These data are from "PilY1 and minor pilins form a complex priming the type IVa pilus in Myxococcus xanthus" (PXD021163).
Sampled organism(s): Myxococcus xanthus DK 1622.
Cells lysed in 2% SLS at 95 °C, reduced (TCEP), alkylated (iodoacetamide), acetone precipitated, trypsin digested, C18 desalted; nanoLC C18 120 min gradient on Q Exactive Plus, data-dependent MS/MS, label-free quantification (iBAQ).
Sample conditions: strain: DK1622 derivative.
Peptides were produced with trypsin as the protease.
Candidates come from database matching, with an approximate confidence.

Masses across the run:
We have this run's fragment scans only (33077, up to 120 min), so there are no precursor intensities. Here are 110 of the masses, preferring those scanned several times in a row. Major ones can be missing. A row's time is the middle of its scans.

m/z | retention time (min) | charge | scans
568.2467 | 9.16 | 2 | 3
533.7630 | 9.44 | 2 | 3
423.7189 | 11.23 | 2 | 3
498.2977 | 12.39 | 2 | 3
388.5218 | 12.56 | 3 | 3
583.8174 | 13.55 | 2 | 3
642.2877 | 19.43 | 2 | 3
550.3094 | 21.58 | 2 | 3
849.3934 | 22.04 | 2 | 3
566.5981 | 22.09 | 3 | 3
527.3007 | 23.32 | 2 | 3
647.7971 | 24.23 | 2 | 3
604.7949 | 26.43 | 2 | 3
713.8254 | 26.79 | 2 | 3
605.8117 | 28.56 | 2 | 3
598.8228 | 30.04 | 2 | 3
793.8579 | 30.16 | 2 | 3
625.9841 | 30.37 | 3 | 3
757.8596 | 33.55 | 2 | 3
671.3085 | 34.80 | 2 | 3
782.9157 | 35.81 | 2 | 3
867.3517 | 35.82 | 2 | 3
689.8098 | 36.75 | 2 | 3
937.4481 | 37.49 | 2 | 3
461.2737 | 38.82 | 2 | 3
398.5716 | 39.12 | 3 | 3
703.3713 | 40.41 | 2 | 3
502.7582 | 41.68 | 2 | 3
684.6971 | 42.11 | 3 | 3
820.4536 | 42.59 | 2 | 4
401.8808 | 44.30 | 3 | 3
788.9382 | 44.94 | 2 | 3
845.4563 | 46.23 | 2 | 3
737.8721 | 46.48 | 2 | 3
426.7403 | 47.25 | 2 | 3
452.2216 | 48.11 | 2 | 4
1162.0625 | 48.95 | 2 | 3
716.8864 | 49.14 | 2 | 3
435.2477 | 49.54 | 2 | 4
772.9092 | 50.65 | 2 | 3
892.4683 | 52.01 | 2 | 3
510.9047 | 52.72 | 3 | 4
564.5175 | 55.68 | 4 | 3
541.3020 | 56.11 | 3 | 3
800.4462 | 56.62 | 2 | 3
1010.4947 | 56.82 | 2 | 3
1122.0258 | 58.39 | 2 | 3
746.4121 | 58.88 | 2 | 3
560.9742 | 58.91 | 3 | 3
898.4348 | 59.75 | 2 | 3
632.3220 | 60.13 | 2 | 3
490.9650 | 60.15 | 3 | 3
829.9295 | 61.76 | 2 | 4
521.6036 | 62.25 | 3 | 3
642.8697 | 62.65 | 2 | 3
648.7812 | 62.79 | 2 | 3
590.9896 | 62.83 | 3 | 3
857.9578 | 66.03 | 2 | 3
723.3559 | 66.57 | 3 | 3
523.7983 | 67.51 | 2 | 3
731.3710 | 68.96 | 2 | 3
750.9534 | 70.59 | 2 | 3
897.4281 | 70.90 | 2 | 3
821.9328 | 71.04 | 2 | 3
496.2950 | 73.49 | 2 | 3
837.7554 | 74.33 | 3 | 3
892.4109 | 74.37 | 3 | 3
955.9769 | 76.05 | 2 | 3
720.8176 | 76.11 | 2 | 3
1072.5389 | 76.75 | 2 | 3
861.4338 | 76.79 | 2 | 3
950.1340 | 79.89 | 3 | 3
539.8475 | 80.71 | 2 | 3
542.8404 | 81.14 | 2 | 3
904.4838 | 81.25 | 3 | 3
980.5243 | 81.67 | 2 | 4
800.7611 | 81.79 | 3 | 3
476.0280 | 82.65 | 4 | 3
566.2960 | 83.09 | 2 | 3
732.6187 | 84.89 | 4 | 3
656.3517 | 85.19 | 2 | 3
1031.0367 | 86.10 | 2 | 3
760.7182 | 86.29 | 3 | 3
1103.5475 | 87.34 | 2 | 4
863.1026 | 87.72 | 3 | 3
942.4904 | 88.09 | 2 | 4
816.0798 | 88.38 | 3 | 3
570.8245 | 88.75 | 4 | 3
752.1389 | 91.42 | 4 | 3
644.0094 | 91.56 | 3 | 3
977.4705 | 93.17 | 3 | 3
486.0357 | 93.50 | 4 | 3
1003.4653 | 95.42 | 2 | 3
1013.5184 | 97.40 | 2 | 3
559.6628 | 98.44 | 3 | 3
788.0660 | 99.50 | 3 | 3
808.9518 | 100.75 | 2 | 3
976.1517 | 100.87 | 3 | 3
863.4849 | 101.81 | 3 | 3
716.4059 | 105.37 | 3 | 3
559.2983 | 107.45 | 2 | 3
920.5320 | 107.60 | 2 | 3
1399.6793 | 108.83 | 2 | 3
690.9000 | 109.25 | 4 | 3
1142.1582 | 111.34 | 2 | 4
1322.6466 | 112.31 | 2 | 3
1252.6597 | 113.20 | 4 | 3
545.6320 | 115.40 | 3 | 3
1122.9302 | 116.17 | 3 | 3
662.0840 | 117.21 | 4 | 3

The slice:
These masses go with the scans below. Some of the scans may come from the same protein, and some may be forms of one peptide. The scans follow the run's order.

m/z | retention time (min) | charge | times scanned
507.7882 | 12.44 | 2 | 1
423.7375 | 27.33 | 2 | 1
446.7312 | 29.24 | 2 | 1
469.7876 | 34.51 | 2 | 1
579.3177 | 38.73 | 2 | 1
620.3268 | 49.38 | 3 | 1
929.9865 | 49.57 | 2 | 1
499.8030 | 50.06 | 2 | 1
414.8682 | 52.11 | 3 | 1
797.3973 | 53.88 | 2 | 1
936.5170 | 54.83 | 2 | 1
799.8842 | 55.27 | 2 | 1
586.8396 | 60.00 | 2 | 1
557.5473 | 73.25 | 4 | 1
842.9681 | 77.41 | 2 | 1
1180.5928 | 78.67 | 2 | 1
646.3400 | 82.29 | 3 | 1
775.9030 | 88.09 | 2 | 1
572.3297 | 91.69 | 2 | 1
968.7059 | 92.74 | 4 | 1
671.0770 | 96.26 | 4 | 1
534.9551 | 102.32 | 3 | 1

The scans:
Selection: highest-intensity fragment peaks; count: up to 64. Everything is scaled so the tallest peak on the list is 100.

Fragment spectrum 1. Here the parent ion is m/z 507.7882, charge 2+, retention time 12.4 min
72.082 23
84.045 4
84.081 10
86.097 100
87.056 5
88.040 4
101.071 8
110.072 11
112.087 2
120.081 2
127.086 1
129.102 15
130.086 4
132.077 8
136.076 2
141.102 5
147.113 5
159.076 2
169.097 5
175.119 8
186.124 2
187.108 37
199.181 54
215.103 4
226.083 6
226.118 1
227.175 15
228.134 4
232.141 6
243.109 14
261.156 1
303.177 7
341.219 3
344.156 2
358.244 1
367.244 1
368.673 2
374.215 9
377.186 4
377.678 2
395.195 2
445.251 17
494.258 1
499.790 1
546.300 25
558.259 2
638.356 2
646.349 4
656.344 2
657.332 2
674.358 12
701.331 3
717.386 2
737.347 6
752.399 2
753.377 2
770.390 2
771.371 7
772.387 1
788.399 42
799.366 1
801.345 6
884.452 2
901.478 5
Peptide matches:
1) IINQTAAAGR (confidence 0.99)
Interpreted peaks: 84.045 -> imm Q-NH3, 86.097 -> imm L/I, 87.056 -> imm N, 101.071 -> imm Q, 112.087 -> imm R-NH3, 175.119 -> y1, 199.181 -> a2, 227.175 -> b2, 228.134 -> int(IN), 232.141 -> y2, 243.109 -> int(NQ), 303.177 -> y3, 341.219 -> b3, 344.156 -> int(NQT), 374.215 -> y4, 445.251 -> y5, 546.300 -> y6, 656.344 -> y7-H2O, 657.332 -> y7-NH3, 674.358 -> y7, 770.390 -> y8-H2O, 771.371 -> y8-NH3, 788.399 -> y8, 884.452 -> y9-NH3, 901.478 -> y9

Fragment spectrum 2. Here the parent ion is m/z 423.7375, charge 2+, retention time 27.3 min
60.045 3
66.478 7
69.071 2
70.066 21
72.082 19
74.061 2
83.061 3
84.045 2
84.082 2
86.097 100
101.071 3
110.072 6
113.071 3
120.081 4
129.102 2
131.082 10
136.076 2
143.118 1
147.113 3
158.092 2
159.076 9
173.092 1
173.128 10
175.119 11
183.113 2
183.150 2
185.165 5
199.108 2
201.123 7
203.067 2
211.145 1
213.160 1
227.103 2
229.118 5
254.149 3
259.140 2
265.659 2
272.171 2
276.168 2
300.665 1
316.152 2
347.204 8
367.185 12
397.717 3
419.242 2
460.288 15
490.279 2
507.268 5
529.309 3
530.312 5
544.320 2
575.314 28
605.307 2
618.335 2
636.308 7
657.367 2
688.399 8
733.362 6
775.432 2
Peptide matches:
1) ASIDLATR (confidence 0.99)
Interpreted peaks: 60.045 -> imm S, 74.061 -> imm T, 86.097 -> imm L/I, 131.082 -> a2, 158.092 -> y1-NH3, 159.076 -> b2, 173.092 -> int(AT), 173.128 -> int(SI-CO), 175.119 -> y1, 183.113 -> int(SI-H2O), 201.123 -> int(SI), 254.149 -> b3-H2O, 259.140 -> y2-NH3, 276.168 -> y2, 316.152 -> int(SID), 347.204 -> y3, 460.288 -> y4, 575.314 -> y5, 688.399 -> y6, 775.432 -> y7
Likely interfering peptide: LDQAFPR (2+, m/z 423.73): 229.118 -> b2, 272.171 -> y2, 419.242 -> y3, 490.279 -> y4, 618.335 -> y5, 733.362 -> y6

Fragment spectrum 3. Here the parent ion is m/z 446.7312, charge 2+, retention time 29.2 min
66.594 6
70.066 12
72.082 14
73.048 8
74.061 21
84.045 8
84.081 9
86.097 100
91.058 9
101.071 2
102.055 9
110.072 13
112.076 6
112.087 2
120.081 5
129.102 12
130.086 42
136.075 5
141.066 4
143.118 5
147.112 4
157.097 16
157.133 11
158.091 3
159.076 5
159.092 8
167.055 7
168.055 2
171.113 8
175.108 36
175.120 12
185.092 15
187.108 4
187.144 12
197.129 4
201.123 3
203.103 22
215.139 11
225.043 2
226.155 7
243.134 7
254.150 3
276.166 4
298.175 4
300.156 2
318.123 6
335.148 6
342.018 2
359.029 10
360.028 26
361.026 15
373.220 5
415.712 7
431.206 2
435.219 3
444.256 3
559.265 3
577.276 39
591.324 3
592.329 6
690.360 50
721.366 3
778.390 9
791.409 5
Peptide matches:
1) TTLELC[Carbamidomethyl]R (confidence 0.99)
Interpreted peaks: 74.061 -> a1, 84.045 -> imm E-H2O, 86.097 -> imm L/I, 102.055 -> imm E, 112.087 -> imm R-NH3, 158.091 -> y1-NH3, 175.108 -> a2, 175.120 -> y1, 185.092 -> b2-H2O, 187.144 -> int(TL-CO), 197.129 -> int(TL-H2O), 203.103 -> b2, 215.139 -> int(TL), 243.134 -> int(LE), 298.175 -> b3-H2O, 318.123 -> y2-NH3, 335.148 -> y2, 431.206 -> y3-NH3, 559.265 -> y4-H2O, 577.276 -> y4, 690.360 -> y5, 791.409 -> y6

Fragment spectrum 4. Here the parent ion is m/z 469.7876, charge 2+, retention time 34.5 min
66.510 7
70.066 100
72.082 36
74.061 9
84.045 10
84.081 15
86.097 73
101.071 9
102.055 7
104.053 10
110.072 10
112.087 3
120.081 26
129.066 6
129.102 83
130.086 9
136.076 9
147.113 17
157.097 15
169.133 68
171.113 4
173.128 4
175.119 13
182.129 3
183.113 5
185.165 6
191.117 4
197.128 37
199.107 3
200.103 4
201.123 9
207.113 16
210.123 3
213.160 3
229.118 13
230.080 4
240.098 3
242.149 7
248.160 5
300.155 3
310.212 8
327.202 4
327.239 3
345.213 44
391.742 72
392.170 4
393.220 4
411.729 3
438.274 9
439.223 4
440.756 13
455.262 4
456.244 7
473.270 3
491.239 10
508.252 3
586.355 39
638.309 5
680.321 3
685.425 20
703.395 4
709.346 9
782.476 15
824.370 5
Peptide matches:
1) GVPVLQPTK (confidence 0.99)
Interpreted peaks: 70.066 -> imm P, 72.082 -> imm V, 74.061 -> imm T, 84.045 -> imm Q-NH3, 84.081 -> imm K-NH3, 86.097 -> imm L/I, 101.071 -> imm Q, 129.102 -> a2, 130.086 -> y1-NH3, 147.113 -> y1, 157.097 -> b2, 169.133 -> int(VP-CO), 171.113 -> int(PT-CO), 185.165 -> int(VL-CO), 197.128 -> int(VP), 199.107 -> int(PT), 213.160 -> int(VL), 242.149 -> int(LQ), 248.160 -> y2, 310.212 -> int(PVL), 327.202 -> y3-H2O, 345.213 -> y3, 391.742 -> y7 2+, 438.274 -> int(PVLQ), 455.262 -> y4-H2O, 456.244 -> y4-NH3, 473.270 -> y4, 586.355 -> y5, 685.425 -> y6, 782.476 -> y7

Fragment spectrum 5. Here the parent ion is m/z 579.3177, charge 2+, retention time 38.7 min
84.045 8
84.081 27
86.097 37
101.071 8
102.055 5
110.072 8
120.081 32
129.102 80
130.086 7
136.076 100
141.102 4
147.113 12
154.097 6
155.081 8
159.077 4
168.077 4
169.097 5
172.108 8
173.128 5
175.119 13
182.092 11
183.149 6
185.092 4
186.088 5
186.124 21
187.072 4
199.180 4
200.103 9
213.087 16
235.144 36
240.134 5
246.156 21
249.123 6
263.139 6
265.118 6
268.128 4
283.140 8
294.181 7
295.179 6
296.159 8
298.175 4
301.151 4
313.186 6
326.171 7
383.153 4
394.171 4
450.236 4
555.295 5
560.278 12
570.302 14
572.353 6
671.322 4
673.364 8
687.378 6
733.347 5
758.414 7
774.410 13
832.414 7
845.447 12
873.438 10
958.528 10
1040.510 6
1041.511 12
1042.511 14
Peptide matches:
1) QALATLAQDAR (confidence 0.99)
Interpreted peaks: 84.045 -> imm Q-NH3, 86.097 -> imm L/I, 101.071 -> a1, 172.108 -> a2, 175.119 -> y1, 182.092 -> b2-H2O, 200.103 -> b2, 246.156 -> y2, 295.179 -> b3-H2O, 296.159 -> b3-NH3, 313.186 -> b3, 560.278 -> y5, 673.364 -> y6, 774.410 -> y7, 845.447 -> y8, 958.528 -> y9

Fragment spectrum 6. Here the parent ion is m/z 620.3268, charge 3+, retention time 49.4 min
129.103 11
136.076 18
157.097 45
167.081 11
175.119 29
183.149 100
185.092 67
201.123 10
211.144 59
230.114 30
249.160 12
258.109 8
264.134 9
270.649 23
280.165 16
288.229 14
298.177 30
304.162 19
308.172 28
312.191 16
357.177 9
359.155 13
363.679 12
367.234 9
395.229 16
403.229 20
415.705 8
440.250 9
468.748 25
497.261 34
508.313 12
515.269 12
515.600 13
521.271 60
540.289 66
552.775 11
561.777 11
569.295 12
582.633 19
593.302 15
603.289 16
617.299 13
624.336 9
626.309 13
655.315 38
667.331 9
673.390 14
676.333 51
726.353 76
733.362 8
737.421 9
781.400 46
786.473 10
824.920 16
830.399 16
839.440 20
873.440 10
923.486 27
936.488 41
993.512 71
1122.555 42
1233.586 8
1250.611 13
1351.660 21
Peptide matches:
1) IPSPITQEGPIADHVER (confidence 0.99)
Interpreted peaks: 157.097 -> int(PS-CO), 167.081 -> int(PS-H2O), 175.119 -> y1, 183.149 -> a2, 185.092 -> int(PS), 211.144 -> b2, 230.114 -> int(TQ), 258.109 -> int(QE), 270.649 -> y4 2+, 280.165 -> b3-H2O, 298.177 -> b3, 304.162 -> y2, 312.191 -> int(PIT), 359.155 -> int(TQE), 363.679 -> y6 2+, 367.234 -> a4, 395.229 -> b4, 403.229 -> y3, 440.250 -> int(PITQ), 468.748 -> y8 2+, 497.261 -> y9 2+, 508.313 -> b5, 521.271 -> y14 3+, 540.289 -> y4, 552.775 -> y10-H2O 2+, 561.777 -> y10 2+, 569.295 -> int(PITQE), 582.633 -> y16 3+, 617.299 -> y11-NH3 2+, 624.336 -> int(PSPITQ), 655.315 -> y5, 667.331 -> y12-H2O 2+, 676.333 -> y12 2+, 726.353 -> y6, 737.421 -> b7, 781.400 -> y14 2+, 824.920 -> y15 2+, 839.440 -> y7, 873.440 -> y16 2+, 923.486 -> b9, 936.488 -> y8, 993.512 -> y9, 1122.555 -> y10, 1233.586 -> y11-NH3, 1250.611 -> y11, 1351.660 -> y12

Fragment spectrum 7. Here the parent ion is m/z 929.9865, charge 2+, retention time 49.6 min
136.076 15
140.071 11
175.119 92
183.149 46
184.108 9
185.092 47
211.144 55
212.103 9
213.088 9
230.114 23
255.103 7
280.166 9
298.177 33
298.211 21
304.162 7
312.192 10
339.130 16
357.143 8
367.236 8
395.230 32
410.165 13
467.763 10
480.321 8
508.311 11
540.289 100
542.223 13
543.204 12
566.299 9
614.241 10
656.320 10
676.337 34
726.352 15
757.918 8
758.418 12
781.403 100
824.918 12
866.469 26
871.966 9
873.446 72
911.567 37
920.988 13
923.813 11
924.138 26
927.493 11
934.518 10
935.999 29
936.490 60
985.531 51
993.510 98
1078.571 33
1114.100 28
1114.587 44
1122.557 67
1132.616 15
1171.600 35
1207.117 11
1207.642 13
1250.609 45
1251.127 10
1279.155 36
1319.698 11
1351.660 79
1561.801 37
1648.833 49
Same neutral mass as scan 6, at another charge and at about the same time. The peaks in common include that scan's y9, y10, y11, y12, y12 2+, y14 2+, y15 2+ and y16 2+.
Peptide matches:
1) IPSPITQEGPIADHVER (confidence 0.99)
Interpreted peaks: 175.119 -> y1, 183.149 -> a2, 185.092 -> int(PS), 211.144 -> b2, 212.103 -> int(TQ-H2O), 230.114 -> int(TQ), 280.166 -> b3-H2O, 298.177 -> b3, 304.162 -> y2, 312.192 -> int(PIT), 367.236 -> a4, 395.230 -> b4, 480.321 -> a5, 508.311 -> b5, 540.289 -> y4, 676.337 -> y12 2+, 726.352 -> y6, 781.403 -> y14 2+, 824.918 -> y15 2+, 866.469 -> b8, 873.446 -> y16 2+, 920.988 -> precursor-H2O 2+, 936.490 -> y8, 993.510 -> y9, 1122.557 -> y10, 1250.609 -> y11, 1319.698 -> b13, 1351.660 -> y12, 1561.801 -> y14, 1648.833 -> y15

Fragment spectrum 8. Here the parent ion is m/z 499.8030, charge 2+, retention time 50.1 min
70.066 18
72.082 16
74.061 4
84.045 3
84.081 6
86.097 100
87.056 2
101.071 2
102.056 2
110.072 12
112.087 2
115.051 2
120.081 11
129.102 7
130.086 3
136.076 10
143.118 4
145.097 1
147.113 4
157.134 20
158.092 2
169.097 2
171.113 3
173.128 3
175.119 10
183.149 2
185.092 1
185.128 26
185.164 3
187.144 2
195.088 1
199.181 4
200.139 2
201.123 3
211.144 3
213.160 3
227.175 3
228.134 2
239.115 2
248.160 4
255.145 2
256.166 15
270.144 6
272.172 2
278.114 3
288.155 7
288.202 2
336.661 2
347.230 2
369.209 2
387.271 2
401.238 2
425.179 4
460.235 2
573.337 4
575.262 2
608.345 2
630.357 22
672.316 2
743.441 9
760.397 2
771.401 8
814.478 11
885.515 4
Peptide matches:
1) LAALGGEVLR (confidence 0.99)
Interpreted peaks: 72.082 -> imm V, 84.045 -> imm E-H2O, 86.097 -> imm L/I, 87.056 -> int(GG-CO), 102.056 -> imm E, 112.087 -> imm R-NH3, 115.051 -> int(GG), 143.118 -> int(LG-CO), 157.134 -> a2, 158.092 -> y1-NH3, 171.113 -> int(LG), 175.119 -> y1, 185.128 -> b2, 185.164 -> int(VL-CO), 213.160 -> int(VL), 228.134 -> int(LGG), 256.166 -> b3, 288.202 -> y2, 387.271 -> y3, 573.337 -> y5, 630.357 -> y6, 743.441 -> y7, 814.478 -> y8, 885.515 -> y9

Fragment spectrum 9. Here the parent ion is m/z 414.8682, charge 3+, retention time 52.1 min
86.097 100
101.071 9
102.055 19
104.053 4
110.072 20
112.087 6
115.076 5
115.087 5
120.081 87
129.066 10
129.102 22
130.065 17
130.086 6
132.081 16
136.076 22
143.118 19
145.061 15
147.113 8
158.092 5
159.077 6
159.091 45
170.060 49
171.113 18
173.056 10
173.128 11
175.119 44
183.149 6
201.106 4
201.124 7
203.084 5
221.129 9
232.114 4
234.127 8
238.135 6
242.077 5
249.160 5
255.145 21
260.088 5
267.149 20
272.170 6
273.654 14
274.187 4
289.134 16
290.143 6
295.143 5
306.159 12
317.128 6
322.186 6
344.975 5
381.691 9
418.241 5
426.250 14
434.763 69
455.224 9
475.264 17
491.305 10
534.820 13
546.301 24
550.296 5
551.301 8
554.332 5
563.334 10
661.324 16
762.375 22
Peptide matches:
1) WFFTDAGKDR (confidence 0.99)
Interpreted peaks: 112.087 -> imm R-NH3, 120.081 -> imm F, 158.092 -> y1-NH3, 159.091 -> imm W, 175.119 -> y1, 238.135 -> y4 2+, 273.654 -> y5 2+, 290.143 -> y2, 306.159 -> a2, 381.691 -> y7 2+, 418.241 -> y3, 455.224 -> y8 2+, 475.264 -> y4, 546.301 -> y5, 661.324 -> y6, 762.375 -> y7

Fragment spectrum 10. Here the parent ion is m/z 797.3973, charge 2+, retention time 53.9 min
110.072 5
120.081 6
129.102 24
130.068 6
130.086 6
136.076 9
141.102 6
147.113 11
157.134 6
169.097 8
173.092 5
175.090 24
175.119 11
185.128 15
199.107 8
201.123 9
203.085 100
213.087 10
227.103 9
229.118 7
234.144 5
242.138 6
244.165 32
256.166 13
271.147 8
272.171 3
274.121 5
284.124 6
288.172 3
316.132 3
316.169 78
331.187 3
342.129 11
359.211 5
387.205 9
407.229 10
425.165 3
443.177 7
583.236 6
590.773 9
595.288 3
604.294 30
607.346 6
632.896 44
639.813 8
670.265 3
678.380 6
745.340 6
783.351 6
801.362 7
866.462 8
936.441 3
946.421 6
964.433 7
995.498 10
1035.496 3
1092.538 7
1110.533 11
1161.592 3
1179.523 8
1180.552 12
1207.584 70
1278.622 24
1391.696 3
Peptide matches:
1) MAIAPDETSASLYPK (confidence 0.99)
Interpreted peaks: 129.102 -> y1-H2O, 130.086 -> y1-NH3, 136.076 -> imm Y, 141.102 -> int(AP-CO), 147.113 -> y1, 157.134 -> int(AI-CO), 169.097 -> int(AP), 175.090 -> a2, 185.128 -> int(AI), 201.123 -> int(SL), 203.085 -> b2, 213.087 -> int(PD), 244.165 -> y2, 256.166 -> int(AIA), 284.124 -> int(APD), 288.172 -> a3, 316.169 -> b3, 342.129 -> int(PDE), 359.211 -> a4, 387.205 -> b4, 407.229 -> y3, 443.177 -> int(PDET), 595.288 -> y11-H2O 2+, 604.294 -> y11 2+, 607.346 -> y5, 639.813 -> y12 2+, 678.380 -> y6, 866.462 -> y8, 995.498 -> y9, 1110.533 -> y10, 1207.584 -> y11, 1278.622 -> y12, 1391.696 -> y13

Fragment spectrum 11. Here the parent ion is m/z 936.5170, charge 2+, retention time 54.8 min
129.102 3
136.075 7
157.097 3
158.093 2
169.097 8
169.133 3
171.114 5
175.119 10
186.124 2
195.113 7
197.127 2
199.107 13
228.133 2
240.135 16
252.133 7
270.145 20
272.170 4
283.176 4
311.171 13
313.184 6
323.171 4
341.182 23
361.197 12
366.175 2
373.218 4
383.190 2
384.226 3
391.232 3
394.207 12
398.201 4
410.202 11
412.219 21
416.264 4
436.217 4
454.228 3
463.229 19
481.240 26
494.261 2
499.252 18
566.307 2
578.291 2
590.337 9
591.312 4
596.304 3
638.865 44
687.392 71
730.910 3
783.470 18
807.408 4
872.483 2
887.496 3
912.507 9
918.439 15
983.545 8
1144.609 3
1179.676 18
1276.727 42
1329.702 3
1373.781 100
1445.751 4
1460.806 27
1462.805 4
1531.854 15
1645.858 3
Peptide matches:
1) TPAAASPPPVAEPTVITPR (confidence 0.99)
Interpreted peaks: 158.093 -> y1-NH3, 169.097 -> int(PA), 169.133 -> int(PV-CO), 171.114 -> a2, 175.119 -> y1, 195.113 -> int(PP), 197.127 -> int(PV), 199.107 -> b2, 240.135 -> int(PAA), 252.133 -> b3-H2O, 270.145 -> b3, 272.170 -> y2, 311.171 -> int(PAAA), 313.184 -> a4, 323.171 -> b4-H2O, 341.182 -> b4, 373.218 -> y3, 384.226 -> a5, 391.232 -> int(PPPV), 394.207 -> b5-H2O, 398.201 -> int(PAAAS), 412.219 -> b5, 481.240 -> b6-H2O, 494.261 -> int(PPVAE), 499.252 -> b6, 578.291 -> b7-H2O, 590.337 -> y11 2+, 591.312 -> int(PPPVAE), 596.304 -> b7, 638.865 -> y12 2+, 687.392 -> y13 2+, 730.910 -> y14 2+, 783.470 -> y7, 912.507 -> y8, 983.545 -> y9, 1179.676 -> y11, 1276.727 -> y12, 1373.781 -> y13, 1460.806 -> y14, 1531.854 -> y15

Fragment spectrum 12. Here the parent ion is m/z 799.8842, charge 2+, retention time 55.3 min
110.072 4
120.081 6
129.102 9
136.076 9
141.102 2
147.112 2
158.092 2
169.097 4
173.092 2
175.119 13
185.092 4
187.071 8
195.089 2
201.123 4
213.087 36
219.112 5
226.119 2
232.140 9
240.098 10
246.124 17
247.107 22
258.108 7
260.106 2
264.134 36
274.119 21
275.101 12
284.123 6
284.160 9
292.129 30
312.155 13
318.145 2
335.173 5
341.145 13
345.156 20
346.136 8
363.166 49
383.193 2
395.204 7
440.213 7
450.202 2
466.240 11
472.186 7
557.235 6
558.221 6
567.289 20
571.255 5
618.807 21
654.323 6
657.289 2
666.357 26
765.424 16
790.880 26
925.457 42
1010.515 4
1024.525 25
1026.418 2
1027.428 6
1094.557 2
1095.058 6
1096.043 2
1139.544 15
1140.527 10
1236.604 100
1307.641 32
Peptide matches:
1) QYAPDVC[Carbamidomethyl]VVTAYGR (confidence 0.99)
Interpreted peaks: 136.076 -> imm Y, 141.102 -> int(AP-CO), 158.092 -> y1-NH3, 169.097 -> int(AP), 173.092 -> int(TA), 175.119 -> y1, 185.092 -> int(PD-CO), 201.123 -> int(VT), 213.087 -> int(PD), 232.140 -> y2, 260.106 -> int(VC[Carbamidomethyl]), 264.134 -> a2, 274.119 -> b2-H2O, 275.101 -> b2-NH3, 284.123 -> int(APD), 292.129 -> b2, 312.155 -> int(PDV), 335.173 -> a3, 345.156 -> b3-H2O, 346.136 -> b3-NH3, 363.166 -> b3, 383.193 -> int(APDV), 395.204 -> y3, 466.240 -> y4, 472.186 -> int(PDVC[Carbamidomethyl]), 557.235 -> b5-H2O, 558.221 -> b5-NH3, 567.289 -> y5, 571.255 -> int(PDVC[Carbamidomethyl]V), 618.807 -> y11 2+, 654.323 -> y12 2+, 657.289 -> b6-NH3, 666.357 -> y6, 765.424 -> y7, 790.880 -> precursor-H2O 2+, 925.457 -> y8, 1024.525 -> y9, 1139.544 -> y10, 1236.604 -> y11, 1307.641 -> y12

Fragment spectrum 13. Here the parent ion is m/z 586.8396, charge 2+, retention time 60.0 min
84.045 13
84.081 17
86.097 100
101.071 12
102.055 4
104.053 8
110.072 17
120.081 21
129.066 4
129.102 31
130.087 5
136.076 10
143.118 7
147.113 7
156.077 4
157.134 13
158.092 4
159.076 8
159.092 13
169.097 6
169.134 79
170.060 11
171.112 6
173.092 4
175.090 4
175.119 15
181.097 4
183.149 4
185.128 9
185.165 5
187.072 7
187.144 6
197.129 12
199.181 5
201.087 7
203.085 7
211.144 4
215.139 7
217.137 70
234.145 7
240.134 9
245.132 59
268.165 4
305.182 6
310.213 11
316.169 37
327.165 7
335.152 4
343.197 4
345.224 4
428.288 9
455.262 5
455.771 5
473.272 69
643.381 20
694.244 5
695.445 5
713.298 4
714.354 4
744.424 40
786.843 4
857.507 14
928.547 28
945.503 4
Peptide matches:
1) LMALTGLPAASK (confidence 0.99)
Interpreted peaks: 84.081 -> imm K-NH3, 86.097 -> imm L/I, 104.053 -> imm M, 129.102 -> y1-H2O, 130.087 -> y1-NH3, 143.118 -> int(GL-CO), 147.113 -> y1, 157.134 -> int(AL-CO), 159.076 -> int(TG), 169.097 -> int(PA), 171.112 -> int(GL), 175.090 -> int(MA-CO), 183.149 -> int(LP-CO), 185.128 -> int(AL), 187.144 -> int(LT-CO), 197.129 -> int(LT-H2O), 203.085 -> int(MA), 211.144 -> int(LP), 215.139 -> int(LT), 217.137 -> a2, 234.145 -> y2, 240.134 -> int(PAA), 245.132 -> b2, 268.165 -> int(GLP), 305.182 -> y3, 316.169 -> b3, 327.165 -> int(PAAS), 343.197 -> int(ALTG), 455.262 -> y5-H2O, 455.771 -> y10-H2O 2+, 473.272 -> y5, 643.381 -> y7, 744.424 -> y8, 857.507 -> y9, 928.547 -> y10

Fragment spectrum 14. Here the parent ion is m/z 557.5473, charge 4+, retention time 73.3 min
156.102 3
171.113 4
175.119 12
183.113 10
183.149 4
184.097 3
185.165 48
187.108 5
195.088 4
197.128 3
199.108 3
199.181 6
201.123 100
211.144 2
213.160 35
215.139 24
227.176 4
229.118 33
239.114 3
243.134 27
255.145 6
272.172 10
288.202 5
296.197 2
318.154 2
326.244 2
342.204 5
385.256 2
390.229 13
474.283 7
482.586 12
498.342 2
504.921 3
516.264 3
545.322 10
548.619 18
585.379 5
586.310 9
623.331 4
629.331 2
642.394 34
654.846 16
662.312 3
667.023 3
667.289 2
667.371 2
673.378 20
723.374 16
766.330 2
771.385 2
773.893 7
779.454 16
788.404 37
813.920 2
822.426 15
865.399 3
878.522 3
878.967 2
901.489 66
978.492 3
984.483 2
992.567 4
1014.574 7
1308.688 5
Peptide matches:
1) DLLELPTHGC[Carbamidomethyl]VNVHGSLLPR (confidence 0.99)
Interpreted peaks: 171.113 -> int(PT-CO), 175.119 -> y1, 183.149 -> int(LP-CO), 195.088 -> int(HG), 199.108 -> int(PT), 199.181 -> int(LL-CO), 201.123 -> a2, 211.144 -> int(LP), 215.139 -> int(LE-CO), 227.176 -> int(LL), 229.118 -> b2, 239.114 -> int(TH), 243.134 -> int(LE), 255.145 -> y2-NH3, 272.172 -> y2, 342.204 -> b3, 385.256 -> y3, 390.229 -> y7 2+, 482.586 -> y13 3+, 498.342 -> y4, 516.264 -> y14 3+, 548.619 -> y15 3+, 585.379 -> y5, 586.310 -> y16 3+, 629.331 -> y17 3+, 642.394 -> y6, 654.846 -> y12 2+, 667.023 -> y18 3+, 723.374 -> y13 2+, 773.893 -> y14 2+, 779.454 -> y7, 813.920 -> y15-NH3 2+, 822.426 -> y15 2+, 878.522 -> y8, 878.967 -> y16 2+, 992.567 -> y9, 1308.688 -> y12
Likely interfering peptide: VLLDQAWLR (2+, m/z 557.32): 213.160 -> b2, 288.202 -> y2, 326.244 -> b3, 474.283 -> y3, 545.322 -> y4, 673.378 -> y5, 788.404 -> y6, 901.489 -> y7, 1014.574 -> y8

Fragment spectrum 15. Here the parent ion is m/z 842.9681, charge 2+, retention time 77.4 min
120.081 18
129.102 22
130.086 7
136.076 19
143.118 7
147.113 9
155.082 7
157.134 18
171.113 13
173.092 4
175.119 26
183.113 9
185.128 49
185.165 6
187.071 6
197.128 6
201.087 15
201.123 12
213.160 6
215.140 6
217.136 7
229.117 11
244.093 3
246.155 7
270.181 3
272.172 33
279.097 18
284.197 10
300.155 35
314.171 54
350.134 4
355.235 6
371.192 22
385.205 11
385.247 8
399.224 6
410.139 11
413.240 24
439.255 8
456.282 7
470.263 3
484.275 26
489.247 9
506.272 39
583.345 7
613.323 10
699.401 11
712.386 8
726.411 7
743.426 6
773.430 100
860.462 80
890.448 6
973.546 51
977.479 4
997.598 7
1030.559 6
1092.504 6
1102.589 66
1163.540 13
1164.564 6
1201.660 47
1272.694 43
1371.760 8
Peptide matches:
1) LAEVAVELSPGLPYAR (confidence 0.99)
Interpreted peaks: 136.076 -> imm Y, 143.118 -> int(VA-CO), 155.082 -> int(PG), 157.134 -> a2, 171.113 -> int(VA), 173.092 -> int(AE-CO), 175.119 -> y1, 183.113 -> int(LS-H2O), 185.128 -> b2, 201.087 -> int(AE), 201.123 -> int(LS), 229.117 -> int(EV), 246.155 -> y2, 270.181 -> int(VAV), 300.155 -> int(AEV), 314.171 -> b3, 371.192 -> int(AEVA), 385.247 -> a4, 399.224 -> int(EVAV), 413.240 -> b4, 456.282 -> a5, 484.275 -> b5, 489.247 -> y4-NH3, 506.272 -> y4, 583.345 -> b6, 712.386 -> b7, 773.430 -> y7, 860.462 -> y8, 973.546 -> y9, 1102.589 -> y10, 1201.660 -> y11, 1272.694 -> y12, 1371.760 -> y13

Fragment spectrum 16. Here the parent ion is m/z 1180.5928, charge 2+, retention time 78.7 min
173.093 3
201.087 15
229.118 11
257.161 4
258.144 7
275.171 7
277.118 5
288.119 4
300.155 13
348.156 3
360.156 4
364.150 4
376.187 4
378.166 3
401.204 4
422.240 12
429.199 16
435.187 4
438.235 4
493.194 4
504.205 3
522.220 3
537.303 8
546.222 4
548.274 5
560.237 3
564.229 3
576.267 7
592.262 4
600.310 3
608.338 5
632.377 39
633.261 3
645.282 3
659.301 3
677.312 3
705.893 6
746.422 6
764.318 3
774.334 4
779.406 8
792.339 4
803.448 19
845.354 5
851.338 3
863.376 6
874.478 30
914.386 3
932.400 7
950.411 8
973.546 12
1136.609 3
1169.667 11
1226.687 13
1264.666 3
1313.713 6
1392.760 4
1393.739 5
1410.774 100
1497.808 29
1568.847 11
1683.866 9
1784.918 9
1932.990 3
Peptide matches:
1) AEVEFTDASPSGPVVAGNPLFQK (confidence 0.99)
Interpreted peaks: 173.093 -> a2, 201.087 -> b2, 229.118 -> int(EV), 257.161 -> y2-H2O, 258.144 -> y2-NH3, 275.171 -> y2, 277.118 -> int(EF), 288.119 -> int(TDA), 300.155 -> b3, 360.156 -> int(EFT-H2O), 364.150 -> int(FTD), 376.187 -> int(VEF), 378.166 -> int(EFT), 401.204 -> a4, 422.240 -> y3, 429.199 -> b4, 435.187 -> int(FTDA), 438.235 -> int(PSGPV), 493.194 -> int(EFTD), 537.303 -> int(PSGPVV), 548.274 -> a5, 576.267 -> b5, 632.377 -> y5, 659.301 -> b6-H2O, 677.312 -> b6, 705.893 -> y14 2+, 746.422 -> y6, 774.334 -> b7-H2O, 792.339 -> b7, 803.448 -> y7, 863.376 -> b8, 874.478 -> y8, 932.400 -> b9-H2O, 950.411 -> b9, 973.546 -> y9, 1169.667 -> y11, 1226.687 -> y12, 1313.713 -> y13, 1392.760 -> y14-H2O, 1393.739 -> y14-NH3, 1410.774 -> y14, 1497.808 -> y15, 1568.847 -> y16, 1683.866 -> y17, 1784.918 -> y18

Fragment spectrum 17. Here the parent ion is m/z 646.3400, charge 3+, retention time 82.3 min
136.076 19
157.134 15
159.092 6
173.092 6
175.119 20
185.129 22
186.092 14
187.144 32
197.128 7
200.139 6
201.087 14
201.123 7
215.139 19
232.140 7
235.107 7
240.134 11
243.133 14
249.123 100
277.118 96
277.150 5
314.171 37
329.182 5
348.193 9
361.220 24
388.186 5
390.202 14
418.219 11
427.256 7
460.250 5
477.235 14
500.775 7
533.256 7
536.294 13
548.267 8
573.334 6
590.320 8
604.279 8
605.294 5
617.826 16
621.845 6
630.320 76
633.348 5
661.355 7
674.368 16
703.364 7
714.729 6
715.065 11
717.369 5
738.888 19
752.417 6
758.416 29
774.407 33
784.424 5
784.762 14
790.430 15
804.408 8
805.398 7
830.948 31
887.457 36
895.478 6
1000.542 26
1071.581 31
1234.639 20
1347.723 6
Peptide matches:
1) FELAELYALEKPGDVSR (confidence 0.99)
Interpreted peaks: 136.076 -> imm Y, 157.134 -> int(LA-CO), 173.092 -> int(AE-CO), 175.119 -> y1, 185.129 -> int(LA), 201.087 -> int(AE), 215.139 -> int(EL-CO), 235.107 -> int(YA), 243.133 -> int(EL), 249.123 -> a2, 277.118 -> b2, 314.171 -> int(ELA), 348.193 -> int(LYA), 361.220 -> y3, 390.202 -> b3, 427.256 -> int(LAEL), 477.235 -> int(AELY), 500.775 -> y9 2+, 536.294 -> y10 2+, 617.826 -> y11 2+, 630.320 -> y6, 674.368 -> y12 2+, 703.364 -> b6, 738.888 -> y13 2+, 758.416 -> y7, 774.407 -> y14 2+, 830.948 -> y15 2+, 887.457 -> y8, 895.478 -> y16 2+, 1000.542 -> y9, 1071.581 -> y10, 1234.639 -> y11, 1347.723 -> y12

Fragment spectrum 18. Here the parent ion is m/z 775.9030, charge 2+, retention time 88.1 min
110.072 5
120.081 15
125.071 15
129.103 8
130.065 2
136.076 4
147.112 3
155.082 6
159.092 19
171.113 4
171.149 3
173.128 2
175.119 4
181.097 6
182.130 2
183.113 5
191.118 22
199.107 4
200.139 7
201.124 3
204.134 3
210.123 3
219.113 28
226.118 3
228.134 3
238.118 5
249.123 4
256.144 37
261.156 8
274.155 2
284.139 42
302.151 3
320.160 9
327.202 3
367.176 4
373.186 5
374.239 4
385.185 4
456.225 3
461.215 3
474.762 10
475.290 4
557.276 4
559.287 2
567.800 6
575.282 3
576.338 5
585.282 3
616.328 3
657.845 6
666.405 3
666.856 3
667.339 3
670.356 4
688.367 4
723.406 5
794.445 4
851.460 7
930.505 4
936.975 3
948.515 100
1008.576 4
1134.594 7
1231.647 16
Peptide matches:
1) AFTPWPGAFTTLGGK (confidence 0.99)
Interpreted peaks: 120.081 -> imm F, 129.103 -> y1-H2O, 147.112 -> y1, 155.082 -> int(PG), 159.092 -> imm W, 171.113 -> int(LG), 181.097 -> int(TP-H2O), 191.118 -> a2, 199.107 -> int(TP), 204.134 -> y2, 219.113 -> b2, 226.118 -> int(PGA), 228.134 -> int(LGG), 249.123 -> int(FT), 256.144 -> int(PW-CO), 261.156 -> y3, 284.139 -> int(PW), 302.151 -> b3-H2O, 320.160 -> b3, 367.176 -> int(TPW-H2O), 373.186 -> int(PGAF), 374.239 -> y4, 385.185 -> int(TPW), 474.762 -> y10 2+, 475.290 -> y5, 559.287 -> y11-NH3 2+, 567.800 -> y11 2+, 575.282 -> int(PGAFTT), 576.338 -> y6, 585.282 -> b5-H2O, 616.328 -> y12 2+, 657.845 -> y13-H2O 2+, 666.856 -> y13 2+, 723.406 -> y7, 794.445 -> y8, 851.460 -> y9, 930.505 -> y10-H2O, 948.515 -> y10, 1134.594 -> y11, 1231.647 -> y12

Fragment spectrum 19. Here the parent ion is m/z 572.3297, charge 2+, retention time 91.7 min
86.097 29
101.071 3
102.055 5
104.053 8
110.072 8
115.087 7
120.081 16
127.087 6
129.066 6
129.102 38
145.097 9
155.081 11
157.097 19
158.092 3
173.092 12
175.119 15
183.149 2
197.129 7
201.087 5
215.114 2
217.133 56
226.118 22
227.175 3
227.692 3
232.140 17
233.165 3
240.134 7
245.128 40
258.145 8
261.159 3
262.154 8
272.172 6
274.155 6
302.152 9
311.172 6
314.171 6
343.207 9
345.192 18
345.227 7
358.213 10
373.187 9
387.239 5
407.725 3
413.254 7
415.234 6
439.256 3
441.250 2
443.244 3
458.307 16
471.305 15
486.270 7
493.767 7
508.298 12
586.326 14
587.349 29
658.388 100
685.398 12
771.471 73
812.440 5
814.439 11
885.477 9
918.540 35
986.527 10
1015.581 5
Peptide matches:
1) AGPFLAELLGR (confidence 0.99)
Interpreted peaks: 86.097 -> imm L/I, 101.071 -> a2, 102.055 -> imm E, 120.081 -> imm F, 127.087 -> int(GP-CO), 129.066 -> b2, 155.081 -> int(GP), 158.092 -> y1-NH3, 173.092 -> int(AE-CO), 175.119 -> y1, 201.087 -> int(AE), 215.114 -> y2-NH3, 217.133 -> int(PF-CO), 226.118 -> b3, 227.175 -> int(LL), 232.140 -> y2, 233.165 -> int(FL-CO), 245.128 -> int(PF), 261.159 -> int(FL), 302.152 -> int(GPF), 314.171 -> int(LAE), 345.192 -> a4, 345.227 -> y3, 358.213 -> int(PFL), 373.187 -> b4, 415.234 -> int(GPFL), 458.307 -> y4, 486.270 -> b5, 508.298 -> y9 2+, 587.349 -> y5, 658.388 -> y6, 771.471 -> y7, 918.540 -> y8

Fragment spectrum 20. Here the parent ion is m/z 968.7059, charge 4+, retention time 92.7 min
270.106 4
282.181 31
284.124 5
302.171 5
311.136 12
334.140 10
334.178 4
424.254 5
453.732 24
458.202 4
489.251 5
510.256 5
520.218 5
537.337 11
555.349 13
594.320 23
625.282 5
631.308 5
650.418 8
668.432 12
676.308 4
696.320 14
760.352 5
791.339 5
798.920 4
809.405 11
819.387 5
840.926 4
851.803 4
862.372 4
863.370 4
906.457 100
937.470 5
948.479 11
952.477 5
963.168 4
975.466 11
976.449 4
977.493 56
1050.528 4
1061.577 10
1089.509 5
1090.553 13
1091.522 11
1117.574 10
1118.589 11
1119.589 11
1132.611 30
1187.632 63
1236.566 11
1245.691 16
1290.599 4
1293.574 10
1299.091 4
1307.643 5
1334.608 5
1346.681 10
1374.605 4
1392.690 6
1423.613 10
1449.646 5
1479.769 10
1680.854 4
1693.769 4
Peptide matches:
1) FGEWGVDAINFGPGETAQAHQANESAPIAPLADAYEK (confidence 0.90)
Interpreted peaks: 282.181 -> int(API), 284.124 -> int(PGE), 334.140 -> b3, 453.732 -> y8 2+, 458.202 -> int(WGVD), 489.251 -> y9 2+, 510.256 -> y4, 520.218 -> b4, 594.320 -> y11 2+, 625.282 -> y5, 631.308 -> int(PLADAY), 676.308 -> b6, 696.320 -> y6, 791.339 -> b7, 809.405 -> y7, 862.372 -> b8, 863.370 -> b8 isotope, 906.457 -> y8, 975.466 -> b9, 977.493 -> y9, 1089.509 -> b10, 1187.632 -> y11, 1236.566 -> b11

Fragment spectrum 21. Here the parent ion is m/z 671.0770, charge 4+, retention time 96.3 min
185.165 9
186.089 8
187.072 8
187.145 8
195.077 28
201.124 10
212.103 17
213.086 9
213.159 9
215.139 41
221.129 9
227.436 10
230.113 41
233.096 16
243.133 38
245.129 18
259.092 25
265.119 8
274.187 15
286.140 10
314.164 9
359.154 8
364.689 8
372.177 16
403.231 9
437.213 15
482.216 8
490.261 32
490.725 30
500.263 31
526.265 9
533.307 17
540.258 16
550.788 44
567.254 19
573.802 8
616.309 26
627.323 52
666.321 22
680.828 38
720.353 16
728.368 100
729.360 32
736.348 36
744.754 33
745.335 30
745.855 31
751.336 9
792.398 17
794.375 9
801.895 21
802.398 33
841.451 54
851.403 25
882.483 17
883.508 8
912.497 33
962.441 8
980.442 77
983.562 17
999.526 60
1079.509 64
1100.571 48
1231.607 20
Peptide matches:
1) TQEAHVQGEVLEEMTSAITHSLDR (confidence 0.99)
Interpreted peaks: 185.165 -> int(VL-CO), 186.089 -> int(QG), 187.072 -> int(GE), 187.145 -> int(IT-CO), 201.124 -> int(SL), 212.103 -> b2-H2O, 213.086 -> b2-NH3, 213.159 -> int(VL), 215.139 -> int(IT), 230.113 -> b2, 233.096 -> int(MT), 243.133 -> int(LE), 259.092 -> int(EE), 286.140 -> int(GEV), 314.164 -> y5 2+, 359.154 -> b3, 364.689 -> y6 2+, 372.177 -> int(LEE), 403.231 -> y3, 437.213 -> int(EAHV), 482.216 -> b9-NH3 2+, 490.261 -> y4, 490.725 -> b9 2+, 500.263 -> y9 2+, 540.258 -> b10 2+, 550.788 -> y10 2+, 567.254 -> b5, 616.309 -> y11 2+, 627.323 -> y5, 666.321 -> b6, 680.828 -> y12 2+, 728.368 -> y6, 736.348 -> y13-H2O 2+, 794.375 -> b7, 801.895 -> y14 2+, 802.398 -> y14 2+ isotope, 841.451 -> y7, 851.403 -> b8, 912.497 -> y8, 962.441 -> b9-H2O, 980.442 -> b9, 999.526 -> y9, 1079.509 -> b10, 1100.571 -> y10, 1231.607 -> y11

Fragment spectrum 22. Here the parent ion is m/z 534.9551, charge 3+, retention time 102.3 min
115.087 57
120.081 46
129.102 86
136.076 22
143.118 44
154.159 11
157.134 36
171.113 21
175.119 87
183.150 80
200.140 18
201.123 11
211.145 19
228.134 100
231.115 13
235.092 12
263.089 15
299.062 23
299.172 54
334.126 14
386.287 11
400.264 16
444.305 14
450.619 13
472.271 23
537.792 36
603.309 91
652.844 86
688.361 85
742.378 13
Peptide matches:
1) GGLAVMMALAEDLRR (confidence 0.98)
Interpreted peaks: 143.118 -> int(GL-CO), 171.113 -> int(GL), 175.119 -> y1, 200.140 -> a3, 228.134 -> b3, 231.115 -> int(VM), 235.092 -> int(MM-CO), 263.089 -> int(MM), 299.172 -> b4, 334.126 -> int(MMA), 444.305 -> y3, 472.271 -> y8 2+, 537.792 -> y9 2+, 603.309 -> y10 2+, 652.844 -> y11 2+, 742.378 -> y6-NH3

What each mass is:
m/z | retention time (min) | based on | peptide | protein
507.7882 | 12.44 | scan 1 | IINQTAAAGR | Receptor family ligand-binding protein (Q1DCV4)
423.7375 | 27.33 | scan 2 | ASIDLATR | Succinyl-diaminopimelate desuccinylase (Q1CXH9)
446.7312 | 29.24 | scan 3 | TTLELC[Carbamidomethyl]R | Succinyl-diaminopimelate desuccinylase (Q1CXH9)
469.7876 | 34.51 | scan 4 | GVPVLQPTK | fmt
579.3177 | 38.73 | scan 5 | QALATLAQDAR | Membrane protein (Q1D371)
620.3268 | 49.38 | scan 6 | IPSPITQEGPIADHVER | Succinyl-diaminopimelate desuccinylase (Q1CXH9)
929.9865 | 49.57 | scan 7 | IPSPITQEGPIADHVER | Succinyl-diaminopimelate desuccinylase (Q1CXH9)
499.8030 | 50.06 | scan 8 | LAALGGEVLR | fmt
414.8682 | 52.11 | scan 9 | WFFTDAGKDR | Receptor family ligand-binding protein (Q1DCV4)
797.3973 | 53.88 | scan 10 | MAIAPDETSASLYPK | fmt
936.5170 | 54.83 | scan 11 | TPAAASPPPVAEPTVITPR | Membrane protein (Q1D371)
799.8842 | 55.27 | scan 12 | QYAPDVC[Carbamidomethyl]VVTAYGR | fmt
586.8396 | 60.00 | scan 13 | LMALTGLPAASK | Succinyl-diaminopimelate desuccinylase (Q1CXH9)
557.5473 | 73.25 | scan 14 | DLLELPTHGC[Carbamidomethyl]VNVHGSLLPR | fmt
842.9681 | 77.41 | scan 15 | LAEVAVELSPGLPYAR | Membrane protein (Q1D371)
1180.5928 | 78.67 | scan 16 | AEVEFTDASPSGPVVAGNPLFQK | Succinyl-diaminopimelate desuccinylase (Q1CXH9)
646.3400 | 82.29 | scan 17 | FELAELYALEKPGDVSR | Membrane protein (Q1D371)
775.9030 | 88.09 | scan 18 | AFTPWPGAFTTLGGK | fmt
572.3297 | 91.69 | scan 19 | AGPFLAELLGR | Succinyl-diaminopimelate desuccinylase (Q1CXH9)
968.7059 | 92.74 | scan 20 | FGEWGVDAINFGPGETAQAHQANESAPIAPLADAYEK | Succinyl-diaminopimelate desuccinylase (Q1CXH9)
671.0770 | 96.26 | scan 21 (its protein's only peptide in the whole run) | TQEAHVQGEVLEEMTSAITHSLDR | SH3b domain-containing protein (Q1D595) (rests on one peptide)
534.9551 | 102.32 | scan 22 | GGLAVMMALAEDLRR | Succinyl-diaminopimelate desuccinylase (Q1CXH9)

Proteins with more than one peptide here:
- Scans 1 and 9: 2 peptides of Receptor family ligand-binding protein (MXAN_1262, Q1DCV4). These scans cover residues 288-297 and 302-311 of its 476 residues.
- Scans 2, 3, 6, 7, 13, 16, 19, 20 and 22: 8 peptides of Succinyl-diaminopimelate desuccinylase (MXAN_6777, Q1CXH9). These scans cover residues 2-9, 13-36, 103-117, 201-211, 274-308 and 317-353 of its 362 residues.
- Scans 4, 8, 10, 12, 14 and 18: 6 peptides of Methionyl-tRNA formyltransferase (fmt, Q1DCG7). These scans cover residues 58-66, 78-91, 96-115, 155-179 and 228-242 of its 312 residues.
- Scans 5, 11, 15 and 17: 4 peptides of Membrane protein (MXAN_4740, Q1D371). These scans cover residues 111-129, 210-242 and 249-259 of its 746 residues.